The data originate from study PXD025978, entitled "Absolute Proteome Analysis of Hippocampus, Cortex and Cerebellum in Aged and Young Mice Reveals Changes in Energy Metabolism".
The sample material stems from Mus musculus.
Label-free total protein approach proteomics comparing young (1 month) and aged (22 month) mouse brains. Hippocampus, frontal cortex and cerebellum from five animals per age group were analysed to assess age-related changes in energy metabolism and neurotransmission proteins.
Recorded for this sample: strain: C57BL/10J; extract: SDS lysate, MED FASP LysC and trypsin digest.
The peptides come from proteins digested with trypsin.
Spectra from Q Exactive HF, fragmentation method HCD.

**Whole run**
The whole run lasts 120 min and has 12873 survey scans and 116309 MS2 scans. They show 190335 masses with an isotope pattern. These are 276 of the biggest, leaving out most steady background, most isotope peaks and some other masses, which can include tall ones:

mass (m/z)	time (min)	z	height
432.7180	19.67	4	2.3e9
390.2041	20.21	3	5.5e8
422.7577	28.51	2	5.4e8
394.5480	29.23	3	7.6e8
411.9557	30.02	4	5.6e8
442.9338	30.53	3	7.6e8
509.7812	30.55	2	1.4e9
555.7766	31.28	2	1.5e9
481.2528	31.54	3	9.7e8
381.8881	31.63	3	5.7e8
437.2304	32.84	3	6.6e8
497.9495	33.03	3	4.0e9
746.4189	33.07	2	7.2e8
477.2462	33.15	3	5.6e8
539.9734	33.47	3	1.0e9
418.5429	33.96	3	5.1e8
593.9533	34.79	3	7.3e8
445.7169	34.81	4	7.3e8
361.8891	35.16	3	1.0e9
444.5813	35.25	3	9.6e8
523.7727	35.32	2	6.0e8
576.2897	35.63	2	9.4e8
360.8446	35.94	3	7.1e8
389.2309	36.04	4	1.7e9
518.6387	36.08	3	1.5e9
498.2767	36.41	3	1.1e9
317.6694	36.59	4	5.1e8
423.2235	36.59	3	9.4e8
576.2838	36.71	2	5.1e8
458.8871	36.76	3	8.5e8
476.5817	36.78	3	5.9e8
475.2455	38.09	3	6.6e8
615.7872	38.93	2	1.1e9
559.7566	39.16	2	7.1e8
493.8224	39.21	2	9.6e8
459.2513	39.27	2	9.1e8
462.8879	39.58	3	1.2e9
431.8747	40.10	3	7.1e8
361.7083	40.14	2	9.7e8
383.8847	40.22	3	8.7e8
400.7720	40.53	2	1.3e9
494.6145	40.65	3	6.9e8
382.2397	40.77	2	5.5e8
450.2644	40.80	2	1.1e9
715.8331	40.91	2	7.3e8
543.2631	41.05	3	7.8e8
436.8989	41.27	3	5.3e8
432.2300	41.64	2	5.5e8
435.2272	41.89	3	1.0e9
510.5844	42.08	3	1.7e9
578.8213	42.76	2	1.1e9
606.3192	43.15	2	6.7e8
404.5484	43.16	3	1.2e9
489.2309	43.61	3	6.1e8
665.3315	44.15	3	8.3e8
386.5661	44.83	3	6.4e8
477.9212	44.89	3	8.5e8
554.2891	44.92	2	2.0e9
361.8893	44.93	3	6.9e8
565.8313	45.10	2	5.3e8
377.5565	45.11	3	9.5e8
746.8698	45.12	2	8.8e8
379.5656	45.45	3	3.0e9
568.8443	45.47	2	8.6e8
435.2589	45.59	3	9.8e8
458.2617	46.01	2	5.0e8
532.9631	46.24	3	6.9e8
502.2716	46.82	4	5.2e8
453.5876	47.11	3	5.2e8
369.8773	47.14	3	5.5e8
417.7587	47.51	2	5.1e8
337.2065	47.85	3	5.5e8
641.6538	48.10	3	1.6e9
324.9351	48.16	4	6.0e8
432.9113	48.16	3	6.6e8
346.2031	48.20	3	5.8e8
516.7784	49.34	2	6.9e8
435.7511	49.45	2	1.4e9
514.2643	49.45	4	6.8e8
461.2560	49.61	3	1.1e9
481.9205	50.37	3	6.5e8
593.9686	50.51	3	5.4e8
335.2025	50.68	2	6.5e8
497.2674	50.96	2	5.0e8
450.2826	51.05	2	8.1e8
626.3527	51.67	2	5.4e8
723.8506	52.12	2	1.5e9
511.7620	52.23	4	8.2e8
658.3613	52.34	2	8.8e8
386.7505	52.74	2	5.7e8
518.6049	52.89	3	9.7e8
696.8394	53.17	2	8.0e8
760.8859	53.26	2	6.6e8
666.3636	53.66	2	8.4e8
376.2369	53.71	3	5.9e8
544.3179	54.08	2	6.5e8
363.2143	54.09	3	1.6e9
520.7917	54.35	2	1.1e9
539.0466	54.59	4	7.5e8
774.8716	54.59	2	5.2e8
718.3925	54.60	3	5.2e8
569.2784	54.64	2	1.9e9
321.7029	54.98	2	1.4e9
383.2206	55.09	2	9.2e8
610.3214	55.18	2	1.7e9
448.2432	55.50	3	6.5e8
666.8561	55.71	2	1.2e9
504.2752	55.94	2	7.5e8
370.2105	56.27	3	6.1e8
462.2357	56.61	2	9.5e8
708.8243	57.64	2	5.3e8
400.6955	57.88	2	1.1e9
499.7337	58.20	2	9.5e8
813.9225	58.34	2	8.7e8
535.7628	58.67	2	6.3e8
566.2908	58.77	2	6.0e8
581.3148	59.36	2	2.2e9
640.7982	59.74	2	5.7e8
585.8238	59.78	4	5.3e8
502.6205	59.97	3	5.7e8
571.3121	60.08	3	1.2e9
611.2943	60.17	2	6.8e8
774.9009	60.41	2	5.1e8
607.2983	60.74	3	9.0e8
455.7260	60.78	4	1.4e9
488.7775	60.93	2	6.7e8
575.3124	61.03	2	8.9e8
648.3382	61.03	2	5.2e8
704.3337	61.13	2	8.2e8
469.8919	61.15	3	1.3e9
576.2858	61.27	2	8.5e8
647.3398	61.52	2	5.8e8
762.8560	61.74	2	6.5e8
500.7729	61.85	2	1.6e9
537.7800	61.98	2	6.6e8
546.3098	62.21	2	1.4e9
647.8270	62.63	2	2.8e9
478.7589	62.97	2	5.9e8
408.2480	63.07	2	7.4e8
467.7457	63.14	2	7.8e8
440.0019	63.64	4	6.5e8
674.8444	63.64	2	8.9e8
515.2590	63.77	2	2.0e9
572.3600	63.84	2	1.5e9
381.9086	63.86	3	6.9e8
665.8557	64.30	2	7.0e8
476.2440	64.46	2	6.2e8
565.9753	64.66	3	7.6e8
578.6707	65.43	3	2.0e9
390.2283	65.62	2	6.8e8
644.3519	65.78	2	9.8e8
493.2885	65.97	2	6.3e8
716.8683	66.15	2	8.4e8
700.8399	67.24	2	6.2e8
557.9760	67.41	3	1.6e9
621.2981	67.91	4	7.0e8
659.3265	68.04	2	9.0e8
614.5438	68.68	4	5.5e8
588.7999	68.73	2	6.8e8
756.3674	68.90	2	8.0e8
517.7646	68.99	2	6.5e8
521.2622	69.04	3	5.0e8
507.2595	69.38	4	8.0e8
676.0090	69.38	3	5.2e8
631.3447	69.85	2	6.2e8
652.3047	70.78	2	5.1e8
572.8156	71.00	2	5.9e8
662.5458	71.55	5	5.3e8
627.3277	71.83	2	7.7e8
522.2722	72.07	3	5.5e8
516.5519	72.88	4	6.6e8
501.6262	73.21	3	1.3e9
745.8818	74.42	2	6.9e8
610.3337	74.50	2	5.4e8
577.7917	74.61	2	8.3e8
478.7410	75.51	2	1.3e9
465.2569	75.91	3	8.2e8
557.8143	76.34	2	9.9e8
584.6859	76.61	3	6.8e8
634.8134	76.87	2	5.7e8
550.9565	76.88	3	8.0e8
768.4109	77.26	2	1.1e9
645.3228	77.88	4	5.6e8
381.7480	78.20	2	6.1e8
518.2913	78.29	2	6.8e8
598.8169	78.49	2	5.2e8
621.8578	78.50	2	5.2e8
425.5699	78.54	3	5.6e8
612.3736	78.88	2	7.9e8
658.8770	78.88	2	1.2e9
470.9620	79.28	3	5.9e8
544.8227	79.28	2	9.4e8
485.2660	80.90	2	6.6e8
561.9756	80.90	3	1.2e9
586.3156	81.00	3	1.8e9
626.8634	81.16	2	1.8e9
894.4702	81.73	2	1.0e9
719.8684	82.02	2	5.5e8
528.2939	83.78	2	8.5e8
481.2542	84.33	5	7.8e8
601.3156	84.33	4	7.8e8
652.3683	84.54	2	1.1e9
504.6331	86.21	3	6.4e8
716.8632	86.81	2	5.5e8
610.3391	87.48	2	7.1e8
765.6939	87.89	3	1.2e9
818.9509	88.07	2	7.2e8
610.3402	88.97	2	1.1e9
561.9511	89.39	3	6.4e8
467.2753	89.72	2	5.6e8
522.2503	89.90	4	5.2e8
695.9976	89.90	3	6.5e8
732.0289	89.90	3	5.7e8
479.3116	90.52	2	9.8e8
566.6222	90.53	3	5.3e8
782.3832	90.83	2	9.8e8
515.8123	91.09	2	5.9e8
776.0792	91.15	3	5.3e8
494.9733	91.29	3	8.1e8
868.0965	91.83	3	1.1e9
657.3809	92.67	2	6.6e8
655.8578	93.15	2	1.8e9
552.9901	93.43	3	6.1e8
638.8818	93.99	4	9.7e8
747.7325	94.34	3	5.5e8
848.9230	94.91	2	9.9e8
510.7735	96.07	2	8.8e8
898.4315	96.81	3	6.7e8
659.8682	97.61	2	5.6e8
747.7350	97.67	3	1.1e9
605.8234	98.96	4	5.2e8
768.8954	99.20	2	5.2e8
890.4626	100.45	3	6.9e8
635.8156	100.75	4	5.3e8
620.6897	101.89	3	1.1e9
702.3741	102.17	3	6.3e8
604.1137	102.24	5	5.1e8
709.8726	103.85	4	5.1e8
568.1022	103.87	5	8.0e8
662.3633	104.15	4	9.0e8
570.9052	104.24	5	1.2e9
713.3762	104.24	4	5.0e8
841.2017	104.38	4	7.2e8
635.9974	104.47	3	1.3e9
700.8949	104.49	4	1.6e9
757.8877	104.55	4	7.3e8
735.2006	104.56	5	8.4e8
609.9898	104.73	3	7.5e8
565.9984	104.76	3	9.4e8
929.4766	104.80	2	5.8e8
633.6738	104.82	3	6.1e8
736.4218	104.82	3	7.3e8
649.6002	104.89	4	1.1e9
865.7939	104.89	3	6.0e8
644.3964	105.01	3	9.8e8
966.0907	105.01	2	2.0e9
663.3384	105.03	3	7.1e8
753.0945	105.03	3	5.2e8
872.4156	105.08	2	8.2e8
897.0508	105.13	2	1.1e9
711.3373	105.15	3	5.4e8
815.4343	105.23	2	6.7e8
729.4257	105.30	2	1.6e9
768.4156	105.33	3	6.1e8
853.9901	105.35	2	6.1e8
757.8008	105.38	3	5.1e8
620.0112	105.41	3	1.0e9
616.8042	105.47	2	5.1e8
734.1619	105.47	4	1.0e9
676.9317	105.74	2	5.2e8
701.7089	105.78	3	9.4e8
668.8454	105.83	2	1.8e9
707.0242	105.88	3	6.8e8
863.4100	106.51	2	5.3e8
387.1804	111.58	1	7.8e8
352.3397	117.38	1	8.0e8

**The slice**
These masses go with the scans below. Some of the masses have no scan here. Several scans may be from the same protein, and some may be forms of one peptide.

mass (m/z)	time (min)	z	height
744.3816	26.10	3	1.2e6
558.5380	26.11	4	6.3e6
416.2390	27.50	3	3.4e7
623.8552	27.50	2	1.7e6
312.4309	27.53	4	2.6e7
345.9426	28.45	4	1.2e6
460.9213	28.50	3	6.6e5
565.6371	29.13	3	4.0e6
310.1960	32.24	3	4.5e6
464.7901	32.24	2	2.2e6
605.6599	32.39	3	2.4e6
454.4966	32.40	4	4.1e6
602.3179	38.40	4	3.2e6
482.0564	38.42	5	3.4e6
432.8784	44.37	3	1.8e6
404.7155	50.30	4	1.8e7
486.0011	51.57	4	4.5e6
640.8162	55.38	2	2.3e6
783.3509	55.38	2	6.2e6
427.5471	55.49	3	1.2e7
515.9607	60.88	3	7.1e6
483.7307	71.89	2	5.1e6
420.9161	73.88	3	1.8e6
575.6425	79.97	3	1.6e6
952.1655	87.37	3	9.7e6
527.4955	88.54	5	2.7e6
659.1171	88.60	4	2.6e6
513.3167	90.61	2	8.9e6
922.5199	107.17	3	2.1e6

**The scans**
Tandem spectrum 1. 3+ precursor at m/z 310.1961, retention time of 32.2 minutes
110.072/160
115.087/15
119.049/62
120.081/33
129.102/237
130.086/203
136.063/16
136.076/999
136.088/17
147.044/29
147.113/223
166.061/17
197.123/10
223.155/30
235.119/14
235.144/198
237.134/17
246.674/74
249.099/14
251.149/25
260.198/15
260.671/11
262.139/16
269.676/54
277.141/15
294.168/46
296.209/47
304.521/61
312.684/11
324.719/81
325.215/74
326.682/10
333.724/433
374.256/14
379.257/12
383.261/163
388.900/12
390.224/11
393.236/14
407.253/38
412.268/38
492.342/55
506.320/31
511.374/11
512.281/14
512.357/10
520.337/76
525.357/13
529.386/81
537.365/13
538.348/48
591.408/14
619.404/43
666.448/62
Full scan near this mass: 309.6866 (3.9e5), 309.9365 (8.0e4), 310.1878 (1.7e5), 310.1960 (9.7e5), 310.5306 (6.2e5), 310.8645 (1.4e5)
Possible identities: {"YVHRLIK": 0.99}
From: Succinyl-CoA:3-ketoacid coenzyme A transferase 1, mitochondrial (Oxct1, Q9D0K2)
Assigned peaks: {"imm(H)": 110.072, "y1-H2O": 129.102, "y1-NH3": 130.086, "imm(Y)": 136.076, "y1": 147.113, "a2": 235.144, "VH internal": 237.134, "y2": 260.198, "HR internal": 294.168, "p-NH3+++": 304.521, "y5-NH3++": 325.215, "b5-NH3++": 326.682, "y5++": 333.724, "y6++": 383.261, "VHR internal": 393.236, "HRL internal": 407.253, "VHRL internal": 506.320, "y4-H2O": 511.374, "y4-NH3": 512.357, "HRLI internal": 520.337, "y4": 529.386, "y5": 666.448}

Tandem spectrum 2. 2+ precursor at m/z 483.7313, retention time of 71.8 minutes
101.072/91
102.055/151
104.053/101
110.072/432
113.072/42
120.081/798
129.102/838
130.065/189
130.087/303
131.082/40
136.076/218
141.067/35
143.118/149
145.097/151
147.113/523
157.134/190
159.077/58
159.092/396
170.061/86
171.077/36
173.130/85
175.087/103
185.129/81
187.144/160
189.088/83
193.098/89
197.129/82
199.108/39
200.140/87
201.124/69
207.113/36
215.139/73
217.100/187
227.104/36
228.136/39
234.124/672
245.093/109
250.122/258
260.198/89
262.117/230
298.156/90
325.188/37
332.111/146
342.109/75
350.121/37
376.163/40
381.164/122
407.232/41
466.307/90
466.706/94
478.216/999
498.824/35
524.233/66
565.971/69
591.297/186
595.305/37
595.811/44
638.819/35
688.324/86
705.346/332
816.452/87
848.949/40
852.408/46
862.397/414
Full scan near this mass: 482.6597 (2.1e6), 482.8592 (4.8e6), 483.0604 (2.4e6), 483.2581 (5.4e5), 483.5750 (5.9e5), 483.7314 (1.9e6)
Possible identities: {"NFNLPMCK": 0.99}
From: Succinyl-CoA:3-ketoacid coenzyme A transferase 1, mitochondrial (Oxct1, Q9D0K2)
Assigned peaks: {"imm(M)": 104.053, "imm(F)": 120.081, "y1-H2O": 129.102, "y1-NH3": 130.087, "y1": 147.113, "NL-CO internal": 200.140, "NL internal": 228.136, "a2": 234.124, "b2-NH3": 245.093, "y2": 250.122, "b2": 262.117, "NLP internal": 325.188, "PMC internal": 332.111, "b3": 376.163, "y3": 381.164, "y4": 478.216, "y5": 591.297, "y6-NH3": 688.324, "y6": 705.346, "y7": 852.408}

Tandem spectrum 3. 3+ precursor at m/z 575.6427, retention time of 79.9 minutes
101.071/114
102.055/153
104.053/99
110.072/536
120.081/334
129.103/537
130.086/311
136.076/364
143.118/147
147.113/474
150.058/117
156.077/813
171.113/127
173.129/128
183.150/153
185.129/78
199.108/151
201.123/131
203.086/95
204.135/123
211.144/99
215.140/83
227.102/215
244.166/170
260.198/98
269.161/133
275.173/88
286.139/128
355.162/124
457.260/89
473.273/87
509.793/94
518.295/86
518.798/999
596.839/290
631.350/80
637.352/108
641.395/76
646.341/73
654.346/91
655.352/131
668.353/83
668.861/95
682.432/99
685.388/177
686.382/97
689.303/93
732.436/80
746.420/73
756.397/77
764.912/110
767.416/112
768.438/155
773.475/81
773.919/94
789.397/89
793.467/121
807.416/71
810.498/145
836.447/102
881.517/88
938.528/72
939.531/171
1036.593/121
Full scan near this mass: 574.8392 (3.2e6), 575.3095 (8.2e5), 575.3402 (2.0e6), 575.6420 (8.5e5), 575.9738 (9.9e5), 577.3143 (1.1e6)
Possible identities: none found

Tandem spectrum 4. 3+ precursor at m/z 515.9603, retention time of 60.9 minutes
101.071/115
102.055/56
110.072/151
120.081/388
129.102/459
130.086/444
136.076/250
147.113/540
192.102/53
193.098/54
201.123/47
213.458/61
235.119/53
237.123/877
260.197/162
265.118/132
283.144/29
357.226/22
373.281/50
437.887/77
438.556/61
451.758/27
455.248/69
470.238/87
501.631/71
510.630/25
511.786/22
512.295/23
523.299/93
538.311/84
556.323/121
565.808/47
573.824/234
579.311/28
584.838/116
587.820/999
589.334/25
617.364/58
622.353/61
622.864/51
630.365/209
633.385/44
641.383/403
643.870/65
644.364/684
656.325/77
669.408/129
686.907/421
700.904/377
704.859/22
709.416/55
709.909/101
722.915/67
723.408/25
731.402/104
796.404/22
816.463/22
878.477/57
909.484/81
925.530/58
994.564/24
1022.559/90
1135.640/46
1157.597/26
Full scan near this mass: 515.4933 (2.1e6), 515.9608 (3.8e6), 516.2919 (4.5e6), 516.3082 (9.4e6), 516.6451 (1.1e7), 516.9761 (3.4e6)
Possible identities: {"TYLSRPPTEQLLK": 0.99}
From: Misshapen-like kinase 1 (Mink1, Q9JM52)
Assigned peaks: {"imm(Q)": 101.071, "imm(E)": 102.055, "y1-H2O": 129.102, "y1-NH3": 130.086, "imm(Y)": 136.076, "y1": 147.113, "a2": 237.123, "y2": 260.197, "b2": 265.118, "LSR internal": 357.226, "y3": 373.281, "y10++": 584.838, "y11++": 641.383, "y12++": 722.915, "y8": 925.530}

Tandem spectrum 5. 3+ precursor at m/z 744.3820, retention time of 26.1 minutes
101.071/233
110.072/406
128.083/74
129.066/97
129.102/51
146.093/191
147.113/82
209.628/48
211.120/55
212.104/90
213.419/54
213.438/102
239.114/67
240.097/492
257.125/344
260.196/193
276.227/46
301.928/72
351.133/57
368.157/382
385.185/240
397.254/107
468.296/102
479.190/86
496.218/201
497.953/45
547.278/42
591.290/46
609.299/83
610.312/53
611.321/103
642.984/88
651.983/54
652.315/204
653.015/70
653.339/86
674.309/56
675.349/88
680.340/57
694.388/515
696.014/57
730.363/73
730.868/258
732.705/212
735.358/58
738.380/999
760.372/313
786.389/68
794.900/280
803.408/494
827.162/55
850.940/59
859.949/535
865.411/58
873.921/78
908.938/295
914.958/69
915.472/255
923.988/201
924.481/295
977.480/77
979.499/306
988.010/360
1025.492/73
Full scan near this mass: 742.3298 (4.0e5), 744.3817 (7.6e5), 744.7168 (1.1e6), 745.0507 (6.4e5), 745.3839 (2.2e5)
Possible identities: {"QQQQLQQQQQRDPEAHIK": 0.99}
From: Misshapen-like kinase 1 (Mink1, Q9JM52)
Assigned peaks: {"a1": 101.071, "imm(H)": 110.072, "y1-H2O": 129.102, "y1": 147.113, "b2-H2O": 239.114, "b2-NH3": 240.097, "b2": 257.125, "y2": 260.196, "b3-NH3": 368.157, "b3": 385.185, "y3": 397.254, "y4": 468.296, "b4-NH3": 496.218, "b5-NH3": 609.299, "y10++": 611.321, "y11++": 675.349, "y6": 694.388, "y12-NH3++": 730.868, "p-H2O+++": 738.380, "b12-H2O++": 760.372, "y13-NH3++": 794.900, "y13++": 803.408, "y14-H2O++": 850.940, "y14++": 859.949, "b7-NH3": 865.411, "b14-NH3++": 873.921, "b15-H2O++": 908.938, "y15-NH3++": 915.472, "y15++": 923.988, "y15++ iso1": 924.481, "y16-NH3++": 979.499, "y16++": 988.010}

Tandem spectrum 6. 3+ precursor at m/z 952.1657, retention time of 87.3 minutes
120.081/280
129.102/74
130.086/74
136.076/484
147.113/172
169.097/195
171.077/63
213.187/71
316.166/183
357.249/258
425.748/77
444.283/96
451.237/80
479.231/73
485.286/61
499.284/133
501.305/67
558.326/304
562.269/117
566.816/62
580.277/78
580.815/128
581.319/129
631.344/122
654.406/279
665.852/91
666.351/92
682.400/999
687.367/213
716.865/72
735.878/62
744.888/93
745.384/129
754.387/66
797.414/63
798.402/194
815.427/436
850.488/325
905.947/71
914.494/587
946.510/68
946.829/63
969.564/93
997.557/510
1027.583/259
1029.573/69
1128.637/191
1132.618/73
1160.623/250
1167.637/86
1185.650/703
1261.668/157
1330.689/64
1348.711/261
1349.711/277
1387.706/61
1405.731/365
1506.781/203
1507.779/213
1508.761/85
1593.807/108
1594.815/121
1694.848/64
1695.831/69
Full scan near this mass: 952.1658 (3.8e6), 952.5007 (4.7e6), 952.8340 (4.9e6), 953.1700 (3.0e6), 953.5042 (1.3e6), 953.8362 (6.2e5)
Possible identities: {"IRAGGAGVPAFYTSTGYGTLVQEGGSPIK": 0.99}
From: Succinyl-CoA:3-ketoacid coenzyme A transferase 1, mitochondrial (Oxct1, Q9D0K2)
Assigned peaks: {"imm(F)": 120.081, "y1-H2O": 129.102, "y1-NH3": 130.086, "imm(Y)": 136.076, "y1": 147.113, "PA internal": 169.097, "PAF internal": 316.166, "y3": 357.249, "b10++": 425.748, "y4": 444.283, "PAFY internal": 479.231, "b11++": 499.284, "y5": 501.305, "y6": 558.326, "PAFYT internal": 580.277, "b12++": 580.815, "b12++ iso1": 581.319, "b13++": 631.344, "a8": 654.406, "b14-H2O++": 665.852, "b14-NH3++": 666.351, "b8": 682.400, "y7": 687.367, "b15-NH3++": 716.865, "b16-H2O++": 744.888, "b16-NH3++": 745.384, "y16++": 797.414, "y8-NH3": 798.402, "y8": 815.427, "b10": 850.488, "b19-NH3++": 905.947, "y9": 914.494, "a11": 969.564, "b11": 997.557, "y10": 1027.583, "y11": 1128.637, "b12": 1160.623, "y12-H2O": 1167.637, "y12": 1185.650, "b13": 1261.668, "b14-H2O": 1330.689, "b14": 1348.711, "b14 iso1": 1349.711, "y14-H2O": 1387.706, "y14": 1405.731, "b16": 1506.781, "b16 iso1": 1507.779, "y16": 1593.807, "y16 iso1": 1594.815, "y17": 1694.848}

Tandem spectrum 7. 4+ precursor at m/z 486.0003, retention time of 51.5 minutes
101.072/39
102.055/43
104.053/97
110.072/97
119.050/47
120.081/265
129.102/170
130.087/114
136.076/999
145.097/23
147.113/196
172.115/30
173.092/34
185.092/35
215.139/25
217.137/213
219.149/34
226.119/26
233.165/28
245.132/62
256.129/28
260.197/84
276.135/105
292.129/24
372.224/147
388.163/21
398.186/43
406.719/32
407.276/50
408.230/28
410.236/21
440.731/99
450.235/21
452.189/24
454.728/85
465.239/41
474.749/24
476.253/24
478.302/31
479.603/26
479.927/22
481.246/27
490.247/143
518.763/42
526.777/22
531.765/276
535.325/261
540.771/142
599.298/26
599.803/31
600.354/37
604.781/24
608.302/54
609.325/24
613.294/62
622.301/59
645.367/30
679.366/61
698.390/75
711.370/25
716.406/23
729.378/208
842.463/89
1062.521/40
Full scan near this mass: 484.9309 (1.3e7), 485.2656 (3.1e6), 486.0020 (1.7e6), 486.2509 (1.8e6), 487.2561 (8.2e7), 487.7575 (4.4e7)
Possible identities: {"YSHHRNIATYYGAFIK": 0.99}
From: Misshapen-like kinase 1 (Mink1, Q9JM52) (or a close relative)
Assigned peaks: {"imm(H)": 110.072, "imm(F)": 120.081, "y1-H2O": 129.102, "y1-NH3": 130.087, "imm(Y)": 136.076, "AT-CO internal": 145.097, "y1": 147.113, "AT internal": 173.092, "y2": 260.197, "GAF internal": 276.135, "YGA internal": 292.129, "b3": 388.163, "b6++": 398.186, "b7++": 454.728, "y4": 478.302, "b8-H2O++": 481.246, "b8++": 490.247, "b9-H2O++": 531.765, "y5": 535.325, "b9++": 540.771, "b10-H2O++": 613.294, "b10++": 622.301, "y6": 698.390, "b9-H2O": 1062.521}

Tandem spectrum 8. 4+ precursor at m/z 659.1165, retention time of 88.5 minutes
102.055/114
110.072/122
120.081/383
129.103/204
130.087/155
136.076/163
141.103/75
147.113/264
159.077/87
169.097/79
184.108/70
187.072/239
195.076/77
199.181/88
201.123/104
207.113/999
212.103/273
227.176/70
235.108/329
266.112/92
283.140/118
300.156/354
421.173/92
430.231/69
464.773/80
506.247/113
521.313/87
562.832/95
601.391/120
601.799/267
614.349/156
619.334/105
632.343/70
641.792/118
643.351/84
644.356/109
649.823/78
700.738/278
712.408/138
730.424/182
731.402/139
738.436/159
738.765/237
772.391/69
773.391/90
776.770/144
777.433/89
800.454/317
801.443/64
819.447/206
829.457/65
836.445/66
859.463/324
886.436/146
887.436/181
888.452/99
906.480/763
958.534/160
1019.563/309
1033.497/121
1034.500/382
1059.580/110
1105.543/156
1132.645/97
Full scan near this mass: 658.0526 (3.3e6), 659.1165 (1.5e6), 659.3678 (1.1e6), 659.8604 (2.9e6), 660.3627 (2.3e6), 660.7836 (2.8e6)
Possible identities: {"SFADLPHRPLLVDLTVEEGQRLK": 0.99}
From: Misshapen-like kinase 1 (Mink1, Q9JM52)
Assigned peaks: {"imm(E)": 102.055, "imm(H)": 110.072, "imm(F)": 120.081, "y1-H2O": 129.103, "y1-NH3": 130.087, "y1": 147.113, "LL-CO internal": 199.181, "TV internal": 201.123, "a2": 207.113, "LL internal": 227.176, "b2": 235.108, "b4": 421.173, "y7++": 430.231, "y11++": 644.356, "y18+++": 700.738, "y6-H2O": 712.408, "y6": 730.424, "b13++": 731.402, "y19+++": 738.436, "y19+++ iso1": 738.765, "y20+++": 776.770, "y21+++": 800.454, "b15-H2O++": 829.457, "y7": 859.463, "y8": 958.534, "y9": 1059.580}
Apparently also in the isolation window: GELLSSLLTEEK, charge 2, m/z 659.86; its peaks: b2 187.072, b3 300.156, y4 506.247, y5 619.334, y7 819.447, y8 906.480, y9 1019.563, y10 1132.645

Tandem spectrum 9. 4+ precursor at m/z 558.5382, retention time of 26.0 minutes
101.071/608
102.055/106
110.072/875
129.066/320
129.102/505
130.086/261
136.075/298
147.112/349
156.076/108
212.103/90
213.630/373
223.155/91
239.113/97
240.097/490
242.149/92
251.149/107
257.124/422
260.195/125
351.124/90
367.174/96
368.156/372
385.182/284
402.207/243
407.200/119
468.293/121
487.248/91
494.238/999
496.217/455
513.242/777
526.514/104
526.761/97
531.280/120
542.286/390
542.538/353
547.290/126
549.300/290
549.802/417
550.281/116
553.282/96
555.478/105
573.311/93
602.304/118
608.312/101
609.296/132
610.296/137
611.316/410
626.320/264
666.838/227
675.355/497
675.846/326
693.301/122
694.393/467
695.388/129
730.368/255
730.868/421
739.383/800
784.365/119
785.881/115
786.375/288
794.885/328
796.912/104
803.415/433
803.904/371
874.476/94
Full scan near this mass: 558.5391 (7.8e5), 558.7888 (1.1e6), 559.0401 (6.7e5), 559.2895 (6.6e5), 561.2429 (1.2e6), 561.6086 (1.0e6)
Same neutral mass as scan 5, in a different charge state and at about the same time. The peaks in common include scan 5's b3, y1, y2, y4, y6, y10++, y11++ and y13++.
Possible identities: {"QQQQLQQQQQRDPEAHIK": 0.99}
From: Misshapen-like kinase 1 (Mink1, Q9JM52)
Assigned peaks: {"a1": 101.071, "imm(E)": 102.055, "imm(H)": 110.072, "y1-H2O": 129.102, "y1-NH3": 130.086, "y1": 147.112, "HI-CO internal": 223.155, "b2-H2O": 239.113, "b2-NH3": 240.097, "QL internal": 242.149, "HI internal": 251.149, "b2": 257.124, "y2": 260.195, "b3-H2O": 367.174, "b3-NH3": 368.156, "b3": 385.182, "y4": 468.293, "b4-NH3": 496.217, "b4": 513.242, "y9++": 547.290, "y10-H2O++": 602.304, "b5-H2O": 608.312, "b5-NH3": 609.296, "y10++": 611.316, "b5": 626.320, "y11-NH3++": 666.838, "y11++": 675.355, "y6": 694.393, "y12-H2O++": 730.368, "y12-NH3++": 730.868, "y12++": 739.383, "y13-NH3++": 794.885, "y13++": 803.415}

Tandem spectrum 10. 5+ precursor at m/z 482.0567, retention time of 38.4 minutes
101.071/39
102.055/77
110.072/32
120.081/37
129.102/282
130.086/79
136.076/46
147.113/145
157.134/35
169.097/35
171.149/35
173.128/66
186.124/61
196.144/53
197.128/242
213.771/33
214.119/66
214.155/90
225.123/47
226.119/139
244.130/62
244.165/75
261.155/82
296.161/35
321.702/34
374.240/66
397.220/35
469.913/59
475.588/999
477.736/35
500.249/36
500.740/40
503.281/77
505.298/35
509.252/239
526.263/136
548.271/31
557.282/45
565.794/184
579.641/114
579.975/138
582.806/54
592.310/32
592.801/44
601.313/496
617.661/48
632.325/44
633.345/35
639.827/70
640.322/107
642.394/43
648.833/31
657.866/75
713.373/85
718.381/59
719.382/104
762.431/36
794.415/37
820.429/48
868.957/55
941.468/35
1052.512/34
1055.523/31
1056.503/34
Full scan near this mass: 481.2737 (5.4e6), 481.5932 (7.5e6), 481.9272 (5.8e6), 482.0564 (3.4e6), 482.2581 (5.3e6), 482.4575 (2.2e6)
Possible identities: {"GSVVNVNPTNTRAHSETPEIRK": 0.90}
From: Misshapen-like kinase 1 (Mink1, Q9JM52)
Assigned peaks: {"imm(E)": 102.055, "imm(H)": 110.072, "y1-H2O": 129.102, "y1-NH3": 130.086, "y1": 147.113, "b3-H2O": 226.119, "b3": 244.130, "y5++": 321.702, "y12+++": 475.588, "y15+++": 579.641, "y15+++ iso1": 579.975, "y16+++": 617.661, "y5": 642.394, "y14++": 820.429, "y15++": 868.957}

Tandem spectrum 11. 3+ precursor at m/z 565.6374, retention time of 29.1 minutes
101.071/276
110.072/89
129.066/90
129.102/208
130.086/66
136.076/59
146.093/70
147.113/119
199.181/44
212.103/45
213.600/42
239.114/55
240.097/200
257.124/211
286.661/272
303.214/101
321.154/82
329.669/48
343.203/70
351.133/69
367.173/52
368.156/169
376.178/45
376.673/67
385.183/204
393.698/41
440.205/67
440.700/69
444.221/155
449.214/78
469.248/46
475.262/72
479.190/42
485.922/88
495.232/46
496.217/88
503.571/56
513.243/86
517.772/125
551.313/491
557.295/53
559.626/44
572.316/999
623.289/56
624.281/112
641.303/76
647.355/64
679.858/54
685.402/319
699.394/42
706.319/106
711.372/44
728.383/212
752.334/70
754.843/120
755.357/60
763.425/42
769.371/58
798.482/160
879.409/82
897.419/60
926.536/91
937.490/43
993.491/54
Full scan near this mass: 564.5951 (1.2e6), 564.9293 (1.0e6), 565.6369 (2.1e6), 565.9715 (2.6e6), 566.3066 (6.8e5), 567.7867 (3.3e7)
Possible identities: {"QQQQQQQILPGDRK": 0.99}
From: Misshapen-like kinase 1 (Mink1, Q9JM52)
Assigned peaks: {"a1": 101.071, "y1-H2O": 129.102, "y1-NH3": 130.086, "y1": 147.113, "b2-H2O": 239.114, "b2-NH3": 240.097, "b2": 257.124, "y5++": 286.661, "y2": 303.214, "y6++": 343.203, "b3-H2O": 367.173, "b3-NH3": 368.156, "b3": 385.183, "y4": 475.262, "b4-H2O": 495.232, "b4-NH3": 496.217, "b4": 513.243, "y5": 572.316, "b5-H2O": 623.289, "b5-NH3": 624.281, "b5": 641.303, "y11-NH3++": 647.355, "y6": 685.402, "y12-NH3++": 711.372, "b6-NH3": 752.334, "y7": 798.482, "b7-H2O": 879.409, "b7": 897.419, "y8": 926.536}

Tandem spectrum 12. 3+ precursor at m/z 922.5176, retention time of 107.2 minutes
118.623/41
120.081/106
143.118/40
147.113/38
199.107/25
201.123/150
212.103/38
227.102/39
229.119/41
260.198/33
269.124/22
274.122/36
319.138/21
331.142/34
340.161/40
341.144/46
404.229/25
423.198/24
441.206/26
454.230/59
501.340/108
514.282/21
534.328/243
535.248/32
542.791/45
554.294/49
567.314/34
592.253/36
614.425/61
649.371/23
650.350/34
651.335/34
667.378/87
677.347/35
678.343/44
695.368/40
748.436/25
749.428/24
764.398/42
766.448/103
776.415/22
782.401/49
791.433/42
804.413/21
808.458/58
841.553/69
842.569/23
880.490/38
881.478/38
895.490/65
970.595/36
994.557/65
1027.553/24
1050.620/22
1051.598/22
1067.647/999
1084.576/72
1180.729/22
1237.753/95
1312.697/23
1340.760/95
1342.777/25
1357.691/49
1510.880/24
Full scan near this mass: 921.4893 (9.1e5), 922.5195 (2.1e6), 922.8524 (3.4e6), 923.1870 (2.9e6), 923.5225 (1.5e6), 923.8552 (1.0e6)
Possible identities: {"DIPNGATLLVGGFGLCGIPENLIGALLK": 0.99}
From: Succinyl-CoA:3-ketoacid coenzyme A transferase 1, mitochondrial (Oxct1, Q9D0K2)
Assigned peaks: {"imm(F)": 120.081, "y1": 147.113, "PE-CO internal": 199.107, "a2": 201.123, "PN internal": 212.103, "PE internal": 227.102, "b2": 229.119, "y2": 260.198, "PNG internal": 269.124, "GLC internal": 274.122, "GGFG internal": 319.138, "GLCG internal": 331.142, "PNGA internal": 340.161, "PEN internal": 341.144, "IPEN internal": 454.230, "y5": 501.340, "y10++": 534.328, "PNGATL internal": 554.294, "PENLI internal": 567.314, "y6": 614.425, "b8-H2O": 764.398, "b8": 782.401, "y8": 841.553, "b9": 895.490, "y9": 970.595, "b10": 994.557, "y10-NH3": 1050.620, "y10": 1067.647, "y11": 1180.729, "y12": 1237.753, "b14": 1312.697, "y13": 1340.760, "y15": 1510.880}

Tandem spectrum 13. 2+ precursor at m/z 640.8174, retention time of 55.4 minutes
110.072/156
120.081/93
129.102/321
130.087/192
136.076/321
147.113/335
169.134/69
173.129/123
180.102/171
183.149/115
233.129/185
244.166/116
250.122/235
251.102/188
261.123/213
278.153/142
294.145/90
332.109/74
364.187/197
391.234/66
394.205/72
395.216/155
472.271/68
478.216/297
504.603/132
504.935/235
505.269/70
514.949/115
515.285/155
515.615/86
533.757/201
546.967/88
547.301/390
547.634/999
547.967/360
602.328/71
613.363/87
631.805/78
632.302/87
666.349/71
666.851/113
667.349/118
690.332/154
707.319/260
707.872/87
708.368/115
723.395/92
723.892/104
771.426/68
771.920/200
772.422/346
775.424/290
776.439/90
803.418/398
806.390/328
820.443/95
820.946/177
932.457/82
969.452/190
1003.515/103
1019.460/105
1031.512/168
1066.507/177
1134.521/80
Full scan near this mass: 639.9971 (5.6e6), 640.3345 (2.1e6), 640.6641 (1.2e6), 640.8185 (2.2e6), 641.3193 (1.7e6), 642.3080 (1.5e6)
Relative to scan 2, the neutral mass is about 314.17 Da heavier. Shared peaks include that scan's y1, y2 and y4. Moved by the same mass: scan 2's b3 to 690.332 (b6 here).
Possible identities: {"SARNFNLPMCK": 0.90}
From: Succinyl-CoA:3-ketoacid coenzyme A transferase 1, mitochondrial (Oxct1, Q9D0K2)
Assigned peaks: {"imm(F)": 120.081, "y1-H2O": 129.102, "y1-NH3": 130.087, "y1": 147.113, "y2": 250.122, "y4": 478.216, "p-NH3++": 632.302, "b6": 690.332, "a7": 775.424, "b7": 803.418, "a9": 1003.515, "b9": 1031.512, "b10": 1134.521}

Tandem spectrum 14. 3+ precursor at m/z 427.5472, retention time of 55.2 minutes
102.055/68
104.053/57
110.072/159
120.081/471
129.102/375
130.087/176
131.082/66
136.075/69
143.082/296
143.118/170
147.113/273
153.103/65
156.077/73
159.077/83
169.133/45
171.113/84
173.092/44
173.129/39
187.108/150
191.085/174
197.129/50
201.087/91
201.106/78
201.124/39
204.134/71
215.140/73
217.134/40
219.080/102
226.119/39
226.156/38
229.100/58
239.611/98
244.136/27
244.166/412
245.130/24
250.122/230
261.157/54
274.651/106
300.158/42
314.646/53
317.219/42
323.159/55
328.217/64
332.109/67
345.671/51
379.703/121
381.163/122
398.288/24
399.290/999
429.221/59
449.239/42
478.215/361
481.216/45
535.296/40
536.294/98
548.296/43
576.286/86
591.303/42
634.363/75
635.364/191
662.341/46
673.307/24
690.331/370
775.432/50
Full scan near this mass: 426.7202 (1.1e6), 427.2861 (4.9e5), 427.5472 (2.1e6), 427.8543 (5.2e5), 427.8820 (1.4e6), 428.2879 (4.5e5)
Same neutral mass as scan 13, at another charge and at about the same time. Recurring here: scan 13's b6, y1, y2 and y4.
Possible identities: {"SARNFNLPMCK": 0.99}
From: Succinyl-CoA:3-ketoacid coenzyme A transferase 1, mitochondrial (Oxct1, Q9D0K2)
Assigned peaks: {"imm(M)": 104.053, "imm(F)": 120.081, "y1-H2O": 129.102, "y1-NH3": 130.087, "a2": 131.082, "y1": 147.113, "b2": 159.077, "y3++": 191.085, "y4++": 239.611, "y2": 250.122, "PMC internal": 332.109, "b6++": 345.671, "y3": 381.163, "b4": 429.221, "y4": 478.215, "a5": 548.296, "b5": 576.286, "y5": 591.303, "a6": 662.341, "b6-NH3": 673.307, "b6": 690.331}

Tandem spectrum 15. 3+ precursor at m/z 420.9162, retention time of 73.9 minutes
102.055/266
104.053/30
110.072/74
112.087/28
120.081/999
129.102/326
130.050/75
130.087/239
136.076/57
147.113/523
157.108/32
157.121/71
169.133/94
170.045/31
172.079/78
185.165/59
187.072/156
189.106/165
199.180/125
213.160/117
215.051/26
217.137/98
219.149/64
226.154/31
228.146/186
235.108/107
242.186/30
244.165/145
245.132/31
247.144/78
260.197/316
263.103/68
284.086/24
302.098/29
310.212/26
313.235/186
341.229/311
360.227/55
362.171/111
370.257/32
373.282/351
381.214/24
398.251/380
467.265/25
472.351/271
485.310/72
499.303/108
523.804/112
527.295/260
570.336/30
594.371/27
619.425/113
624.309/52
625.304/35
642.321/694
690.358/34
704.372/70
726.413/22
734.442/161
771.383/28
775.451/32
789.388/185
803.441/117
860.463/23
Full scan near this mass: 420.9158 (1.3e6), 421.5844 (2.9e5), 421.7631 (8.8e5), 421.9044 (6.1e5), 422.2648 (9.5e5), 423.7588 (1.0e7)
Possible identities: {"RAIGEDFVLLK": 0.99}
From: Misshapen-like kinase 1 (Mink1, Q9JM52)
Assigned peaks: {"imm(E)": 102.055, "imm(R-NH3)": 112.087, "imm(F)": 120.081, "y1-H2O": 129.102, "y1-NH3": 130.087, "y1": 147.113, "VL-CO internal": 185.165, "GE internal": 187.072, "VL internal": 213.160, "FV-CO internal": 219.149, "b2": 228.146, "DF-CO internal": 235.108, "y2-H2O": 242.186, "FV internal": 247.144, "y2": 260.197, "DF internal": 263.103, "GED-H2O internal": 284.086, "GED internal": 302.098, "y5++": 310.212, "a3": 313.235, "b3": 341.229, "FVL internal": 360.227, "DFV internal": 362.171, "a4": 370.257, "y3": 373.282, "b4": 398.251, "y4": 472.351, "b5": 527.295, "b6-H2O": 624.309, "b6": 642.321, "y6": 734.442, "b7-H2O": 771.383, "b7": 789.388}

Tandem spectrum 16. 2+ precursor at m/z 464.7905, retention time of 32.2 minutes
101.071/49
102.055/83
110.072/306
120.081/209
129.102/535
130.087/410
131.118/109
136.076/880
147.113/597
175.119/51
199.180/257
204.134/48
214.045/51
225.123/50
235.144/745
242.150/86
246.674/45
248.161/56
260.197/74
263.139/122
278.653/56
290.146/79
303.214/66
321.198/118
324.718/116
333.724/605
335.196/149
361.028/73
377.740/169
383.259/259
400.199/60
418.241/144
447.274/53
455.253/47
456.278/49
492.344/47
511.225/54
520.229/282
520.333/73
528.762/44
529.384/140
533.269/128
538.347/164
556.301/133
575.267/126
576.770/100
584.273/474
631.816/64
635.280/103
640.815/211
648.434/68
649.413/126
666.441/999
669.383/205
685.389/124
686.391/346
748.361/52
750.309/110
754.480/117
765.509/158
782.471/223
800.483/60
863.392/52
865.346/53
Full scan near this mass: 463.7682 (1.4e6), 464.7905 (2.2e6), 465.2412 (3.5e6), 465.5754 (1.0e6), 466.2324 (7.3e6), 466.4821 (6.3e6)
Same neutral mass as scan 1, at another charge and at about the same time. Shared peaks include scan 1's y1, y2, y4, y5, y5++ and y6++.
Possible identities: {"YVHRLIK": 0.99}
From: Succinyl-CoA:3-ketoacid coenzyme A transferase 1, mitochondrial (Oxct1, Q9D0K2)
Assigned peaks: {"imm(H)": 110.072, "y1-H2O": 129.102, "y1-NH3": 130.087, "imm(Y)": 136.076, "y1": 147.113, "a2": 235.144, "y2": 260.197, "b2": 263.139, "b4++": 278.653, "y5++": 333.724, "b5++": 335.196, "y6++": 383.259, "b3": 400.199, "p-NH3++": 456.278, "HRLI internal": 520.333, "y4": 529.384, "b4": 556.301, "y5-NH3": 649.413, "y5": 666.441, "b5": 669.383, "y6": 765.509, "b6": 782.471}

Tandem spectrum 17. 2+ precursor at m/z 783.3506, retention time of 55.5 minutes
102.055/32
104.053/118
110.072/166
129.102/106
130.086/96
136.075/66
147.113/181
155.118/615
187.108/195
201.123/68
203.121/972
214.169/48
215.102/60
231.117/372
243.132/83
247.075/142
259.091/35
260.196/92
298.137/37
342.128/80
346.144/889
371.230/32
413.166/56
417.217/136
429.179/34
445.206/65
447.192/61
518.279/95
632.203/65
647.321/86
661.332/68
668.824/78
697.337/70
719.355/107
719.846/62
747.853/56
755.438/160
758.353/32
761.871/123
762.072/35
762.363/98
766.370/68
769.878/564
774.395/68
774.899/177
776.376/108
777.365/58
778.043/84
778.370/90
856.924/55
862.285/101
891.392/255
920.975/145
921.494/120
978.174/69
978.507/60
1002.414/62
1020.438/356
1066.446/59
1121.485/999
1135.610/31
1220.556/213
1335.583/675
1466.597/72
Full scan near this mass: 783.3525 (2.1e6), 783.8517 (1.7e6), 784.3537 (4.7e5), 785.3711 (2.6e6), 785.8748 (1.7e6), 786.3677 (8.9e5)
Possible identities: {"VMDVTEDEEEEIK": 0.99}
From: Misshapen-like kinase 1 (Mink1, Q9JM52)
Assigned peaks: {"imm(E)": 102.055, "imm(M)": 104.053, "y1-H2O": 129.102, "y1-NH3": 130.086, "y1": 147.113, "DV-CO internal": 187.108, "VT internal": 201.123, "a2": 203.121, "DV internal": 215.102, "b2": 231.117, "EI internal": 243.132, "MD internal": 247.075, "EE internal": 259.091, "y2": 260.196, "b3": 346.144, "y3-H2O": 371.230, "a4": 417.217, "b4": 445.206, "MDVT internal": 447.192, "y4": 518.279, "y5": 647.321, "y6-H2O": 758.353, "y6": 776.376, "y7": 891.392, "y8-H2O": 1002.414, "y8": 1020.438, "y9": 1121.485, "y10": 1220.556, "y11": 1335.583, "y12": 1466.597}

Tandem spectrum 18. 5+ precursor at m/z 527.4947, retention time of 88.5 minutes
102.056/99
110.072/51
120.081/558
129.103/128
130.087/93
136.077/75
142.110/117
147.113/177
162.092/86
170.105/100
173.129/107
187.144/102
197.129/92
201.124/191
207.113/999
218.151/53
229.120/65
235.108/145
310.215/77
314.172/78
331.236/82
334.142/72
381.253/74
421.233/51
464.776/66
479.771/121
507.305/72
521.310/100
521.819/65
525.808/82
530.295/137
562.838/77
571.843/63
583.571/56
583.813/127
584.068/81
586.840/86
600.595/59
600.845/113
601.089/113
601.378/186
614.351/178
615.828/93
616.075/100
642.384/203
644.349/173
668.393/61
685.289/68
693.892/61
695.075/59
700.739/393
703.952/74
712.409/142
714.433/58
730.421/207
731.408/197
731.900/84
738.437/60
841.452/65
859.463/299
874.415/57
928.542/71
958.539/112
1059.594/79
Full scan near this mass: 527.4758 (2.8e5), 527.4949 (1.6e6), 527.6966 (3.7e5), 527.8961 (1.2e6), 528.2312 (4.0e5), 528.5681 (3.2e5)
The same neutral mass as scan 8, in a different charge state and at about the same time. The peaks in common include scan 8's y1, y6, y7, y8, y9, y11++, y18+++ and y19+++.
Possible identities: {"SFADLPHRPLLVDLTVEEGQRLK": 0.99}
From: Misshapen-like kinase 1 (Mink1, Q9JM52)
Assigned peaks: {"imm(E)": 102.056, "imm(H)": 110.072, "imm(F)": 120.081, "y1-H2O": 129.103, "y1-NH3": 130.087, "y1": 147.113, "TV-CO internal": 173.129, "TV internal": 201.124, "a2": 207.113, "DL internal": 229.120, "b2": 235.108, "FAD internal": 334.142, "y7-H2O++": 421.233, "y8++": 479.771, "y9++": 530.295, "y10++": 586.840, "y5": 601.378, "b11-NH3++": 615.828, "y11++": 644.349, "y17+++": 668.393, "y12++": 693.892, "y18+++": 700.739, "y6-H2O": 712.409, "y6": 730.421, "b13++": 731.408, "y19+++": 738.437, "y7-H2O": 841.452, "y7": 859.463, "y8": 958.539, "y9": 1059.594}

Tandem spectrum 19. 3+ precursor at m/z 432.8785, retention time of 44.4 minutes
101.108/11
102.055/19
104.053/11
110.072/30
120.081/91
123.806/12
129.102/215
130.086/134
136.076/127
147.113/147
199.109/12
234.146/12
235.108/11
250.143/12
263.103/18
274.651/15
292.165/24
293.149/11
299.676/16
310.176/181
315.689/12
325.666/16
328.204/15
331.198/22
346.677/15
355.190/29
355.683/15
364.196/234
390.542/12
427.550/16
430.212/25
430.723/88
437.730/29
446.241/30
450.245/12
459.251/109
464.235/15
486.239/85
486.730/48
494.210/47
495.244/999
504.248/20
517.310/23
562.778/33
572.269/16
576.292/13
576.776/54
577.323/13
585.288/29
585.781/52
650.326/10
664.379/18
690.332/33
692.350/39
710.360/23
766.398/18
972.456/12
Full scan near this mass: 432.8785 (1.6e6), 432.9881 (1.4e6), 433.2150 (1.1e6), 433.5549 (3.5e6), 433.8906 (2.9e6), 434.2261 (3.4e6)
Against scan 13, the neutral mass is about 15.99 Da heavier. The peaks in common include that scan's b6 and y1. Moved by the same mass: scan 13's y4 to 494.210.
Possible identities: {"SARNFNLPM[+15.9949]CK": 0.90}
From: Succinyl-CoA:3-ketoacid coenzyme A transferase 1, mitochondrial (Oxct1, Q9D0K2)
Assigned peaks: {"imm(K)": 101.108, "imm(M)": 104.053, "imm(F)": 120.081, "y1-H2O": 129.102, "y1-NH3": 130.086, "y1": 147.113, "y4-CH4SO": 430.212, "y4": 494.210, "b5": 576.292, "b6": 690.332}

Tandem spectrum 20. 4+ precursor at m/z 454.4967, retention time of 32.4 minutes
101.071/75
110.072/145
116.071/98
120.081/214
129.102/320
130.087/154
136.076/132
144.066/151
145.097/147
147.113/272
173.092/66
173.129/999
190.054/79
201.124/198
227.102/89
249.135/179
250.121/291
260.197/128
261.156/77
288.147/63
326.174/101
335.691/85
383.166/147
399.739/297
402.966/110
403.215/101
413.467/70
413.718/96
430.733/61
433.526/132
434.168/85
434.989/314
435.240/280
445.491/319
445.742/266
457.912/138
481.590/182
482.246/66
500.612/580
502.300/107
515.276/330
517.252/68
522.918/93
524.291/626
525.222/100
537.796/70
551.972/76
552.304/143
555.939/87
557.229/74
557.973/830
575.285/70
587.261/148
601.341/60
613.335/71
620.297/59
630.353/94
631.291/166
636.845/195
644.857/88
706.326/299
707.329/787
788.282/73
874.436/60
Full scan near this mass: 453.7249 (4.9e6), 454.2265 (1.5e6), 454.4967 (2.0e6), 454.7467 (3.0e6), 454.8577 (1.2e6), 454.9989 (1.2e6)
Possible identities: {"[+42.0106]-TTAARPTFEPARGGRGK": 0.90}
From: Spliceosome-associated protein CWC15 homolog (Cwc15, Q9JHS9)
Assigned peaks: {"a1": 116.071, "imm(F)": 120.081, "y1-H2O": 129.102, "y1-NH3": 130.087, "b1": 144.066, "y1": 147.113, "b2-H2O": 227.102, "y8++": 399.739, "y14+++": 500.612, "y15+++": 524.291, "y10++": 537.796, "y16+++": 557.973, "y12++": 636.845}

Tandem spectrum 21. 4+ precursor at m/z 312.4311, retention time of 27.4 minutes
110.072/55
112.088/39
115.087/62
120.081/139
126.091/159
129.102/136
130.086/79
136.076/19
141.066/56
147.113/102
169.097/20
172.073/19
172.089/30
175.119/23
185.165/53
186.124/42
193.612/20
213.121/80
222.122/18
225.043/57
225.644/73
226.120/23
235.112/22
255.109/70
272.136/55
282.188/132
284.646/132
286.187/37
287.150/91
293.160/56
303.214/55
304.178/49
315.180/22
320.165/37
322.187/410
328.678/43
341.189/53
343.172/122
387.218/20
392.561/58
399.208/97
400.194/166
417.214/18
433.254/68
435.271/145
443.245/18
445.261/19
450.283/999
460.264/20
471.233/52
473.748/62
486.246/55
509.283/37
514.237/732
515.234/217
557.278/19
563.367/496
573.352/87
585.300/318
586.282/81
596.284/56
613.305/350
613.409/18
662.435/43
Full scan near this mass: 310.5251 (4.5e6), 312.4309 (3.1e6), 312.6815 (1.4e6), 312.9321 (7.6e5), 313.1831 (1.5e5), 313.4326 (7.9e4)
Possible identities: {"ADRAGNVIFRK": 0.99}
From: Succinyl-CoA:3-ketoacid coenzyme A transferase 1, mitochondrial (Oxct1, Q9D0K2)
Assigned peaks: {"imm(R-NH3)": 112.088, "imm(F)": 120.081, "y1-H2O": 129.102, "y1-NH3": 130.086, "y1": 147.113, "b3++": 172.089, "y3++": 225.644, "y4++": 282.188, "y2-NH3": 286.187, "y2": 303.214, "a3": 315.180, "b3": 343.172, "y10+++": 392.561, "RAGN internal": 399.208, "DRAG internal": 400.194, "y3-NH3": 433.254, "y3": 450.283, "b5": 471.233, "y4": 563.367, "y5": 662.435}

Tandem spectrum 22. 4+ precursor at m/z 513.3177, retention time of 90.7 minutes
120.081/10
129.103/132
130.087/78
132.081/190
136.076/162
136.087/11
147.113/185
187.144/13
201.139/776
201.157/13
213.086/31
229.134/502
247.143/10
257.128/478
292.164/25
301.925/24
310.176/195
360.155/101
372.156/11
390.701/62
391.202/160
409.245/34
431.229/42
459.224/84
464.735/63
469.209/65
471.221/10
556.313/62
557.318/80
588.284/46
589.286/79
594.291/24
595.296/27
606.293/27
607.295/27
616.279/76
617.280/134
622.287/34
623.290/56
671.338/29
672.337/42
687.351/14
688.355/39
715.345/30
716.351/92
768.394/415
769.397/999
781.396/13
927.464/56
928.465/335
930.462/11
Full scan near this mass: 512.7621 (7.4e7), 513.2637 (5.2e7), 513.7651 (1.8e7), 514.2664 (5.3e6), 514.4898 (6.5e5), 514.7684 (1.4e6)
Possible identities: unknown

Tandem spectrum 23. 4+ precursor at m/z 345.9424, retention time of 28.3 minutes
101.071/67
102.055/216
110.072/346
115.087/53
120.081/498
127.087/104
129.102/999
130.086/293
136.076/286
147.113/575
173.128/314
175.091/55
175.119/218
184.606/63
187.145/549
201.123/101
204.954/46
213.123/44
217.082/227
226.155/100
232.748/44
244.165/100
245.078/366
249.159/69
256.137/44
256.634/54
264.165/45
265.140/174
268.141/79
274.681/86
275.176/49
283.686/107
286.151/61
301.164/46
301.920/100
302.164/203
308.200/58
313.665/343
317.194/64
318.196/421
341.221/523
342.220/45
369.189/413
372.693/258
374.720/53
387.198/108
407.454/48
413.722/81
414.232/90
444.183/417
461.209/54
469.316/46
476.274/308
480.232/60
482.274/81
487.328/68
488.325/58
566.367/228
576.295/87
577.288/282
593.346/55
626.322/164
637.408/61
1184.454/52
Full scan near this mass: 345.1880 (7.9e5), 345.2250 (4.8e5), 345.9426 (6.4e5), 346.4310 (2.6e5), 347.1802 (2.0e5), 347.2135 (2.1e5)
Possible identities: {"ERTLDEAPKPPK": 0.99}
From: Misshapen-like kinase 1 (Mink1, Q9JM52)
Assigned peaks: {"a1": 102.055, "y1-H2O": 129.102, "y1-NH3": 130.086, "y1": 147.113, "y2-H2O": 226.155, "y2": 244.165, "b2-H2O": 268.141, "y5-NH3++": 275.176, "y5++": 283.686, "b2": 286.151, "y3": 341.221, "b3-H2O": 369.189, "y7-H2O++": 374.720, "b3": 387.198, "y4": 469.316, "b4-H2O": 482.274, "y5": 566.367, "y6": 637.408}

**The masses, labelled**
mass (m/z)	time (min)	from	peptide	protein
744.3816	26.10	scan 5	QQQQLQQQQQRDPEAHIK	Mink1
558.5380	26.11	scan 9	QQQQLQQQQQRDPEAHIK	Mink1
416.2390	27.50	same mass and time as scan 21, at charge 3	ADRAGNVIFRK	Oxct1
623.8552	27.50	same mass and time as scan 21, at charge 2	ADRAGNVIFRK	Oxct1
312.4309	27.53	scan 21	ADRAGNVIFRK	Oxct1
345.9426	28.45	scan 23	ERTLDEAPKPPK	Mink1
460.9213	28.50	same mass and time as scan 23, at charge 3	ERTLDEAPKPPK	Mink1
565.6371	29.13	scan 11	QQQQQQQILPGDRK	Mink1
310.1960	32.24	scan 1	YVHRLIK	Oxct1
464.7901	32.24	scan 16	YVHRLIK	Oxct1
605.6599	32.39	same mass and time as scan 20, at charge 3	[+42.0106]-TTAARPTFEPARGGRGK	Cwc15
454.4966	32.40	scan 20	[+42.0106]-TTAARPTFEPARGGRGK	Cwc15
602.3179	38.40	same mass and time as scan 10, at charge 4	GSVVNVNPTNTRAHSETPEIRK	Mink1
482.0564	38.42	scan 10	GSVVNVNPTNTRAHSETPEIRK	Mink1
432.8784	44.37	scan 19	SARNFNLPM[+15.9949]CK	Oxct1
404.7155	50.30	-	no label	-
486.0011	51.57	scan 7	YSHHRNIATYYGAFIK	Mink1 (or a close relative)
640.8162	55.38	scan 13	SARNFNLPMCK	Oxct1
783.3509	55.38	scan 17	VMDVTEDEEEEIK	Mink1
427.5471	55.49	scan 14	SARNFNLPMCK	Oxct1
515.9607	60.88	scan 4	TYLSRPPTEQLLK	Mink1
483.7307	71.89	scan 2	NFNLPMCK	Oxct1
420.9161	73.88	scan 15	RAIGEDFVLLK	Mink1
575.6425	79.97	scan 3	no label	-
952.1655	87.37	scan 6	IRAGGAGVPAFYTSTGYGTLVQEGGSPIK	Oxct1
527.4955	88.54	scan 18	SFADLPHRPLLVDLTVEEGQRLK	Mink1
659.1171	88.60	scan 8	SFADLPHRPLLVDLTVEEGQRLK	Mink1
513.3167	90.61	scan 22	no label	-
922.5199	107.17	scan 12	DIPNGATLLVGGFGLCGIPENLIGALLK	Oxct1

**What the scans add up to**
- Scans 1, 2, 6, 12, 13, 14, 16, 19 and 21: 6 peptides of Succinyl-CoA:3-ketoacid coenzyme A transferase 1, mitochondrial (Oxct1, Q9D0K2). These scans cover residues 52-79, 145-173, 215-236 and 265-271 of its 520 residues.
- Scans 4, 5, 7, 8, 9, 10, 11, 15, 17, 18 and 23: 9 peptides of Misshapen-like kinase 1 (Mink1, Q9JM52). These scans cover residues 55-67, 76-91, 273-285, 371-388, 491-504, 772-794, 968-989 and 1132-1154 of its 1308 residues. 1 of the peptides could also come from a close relative.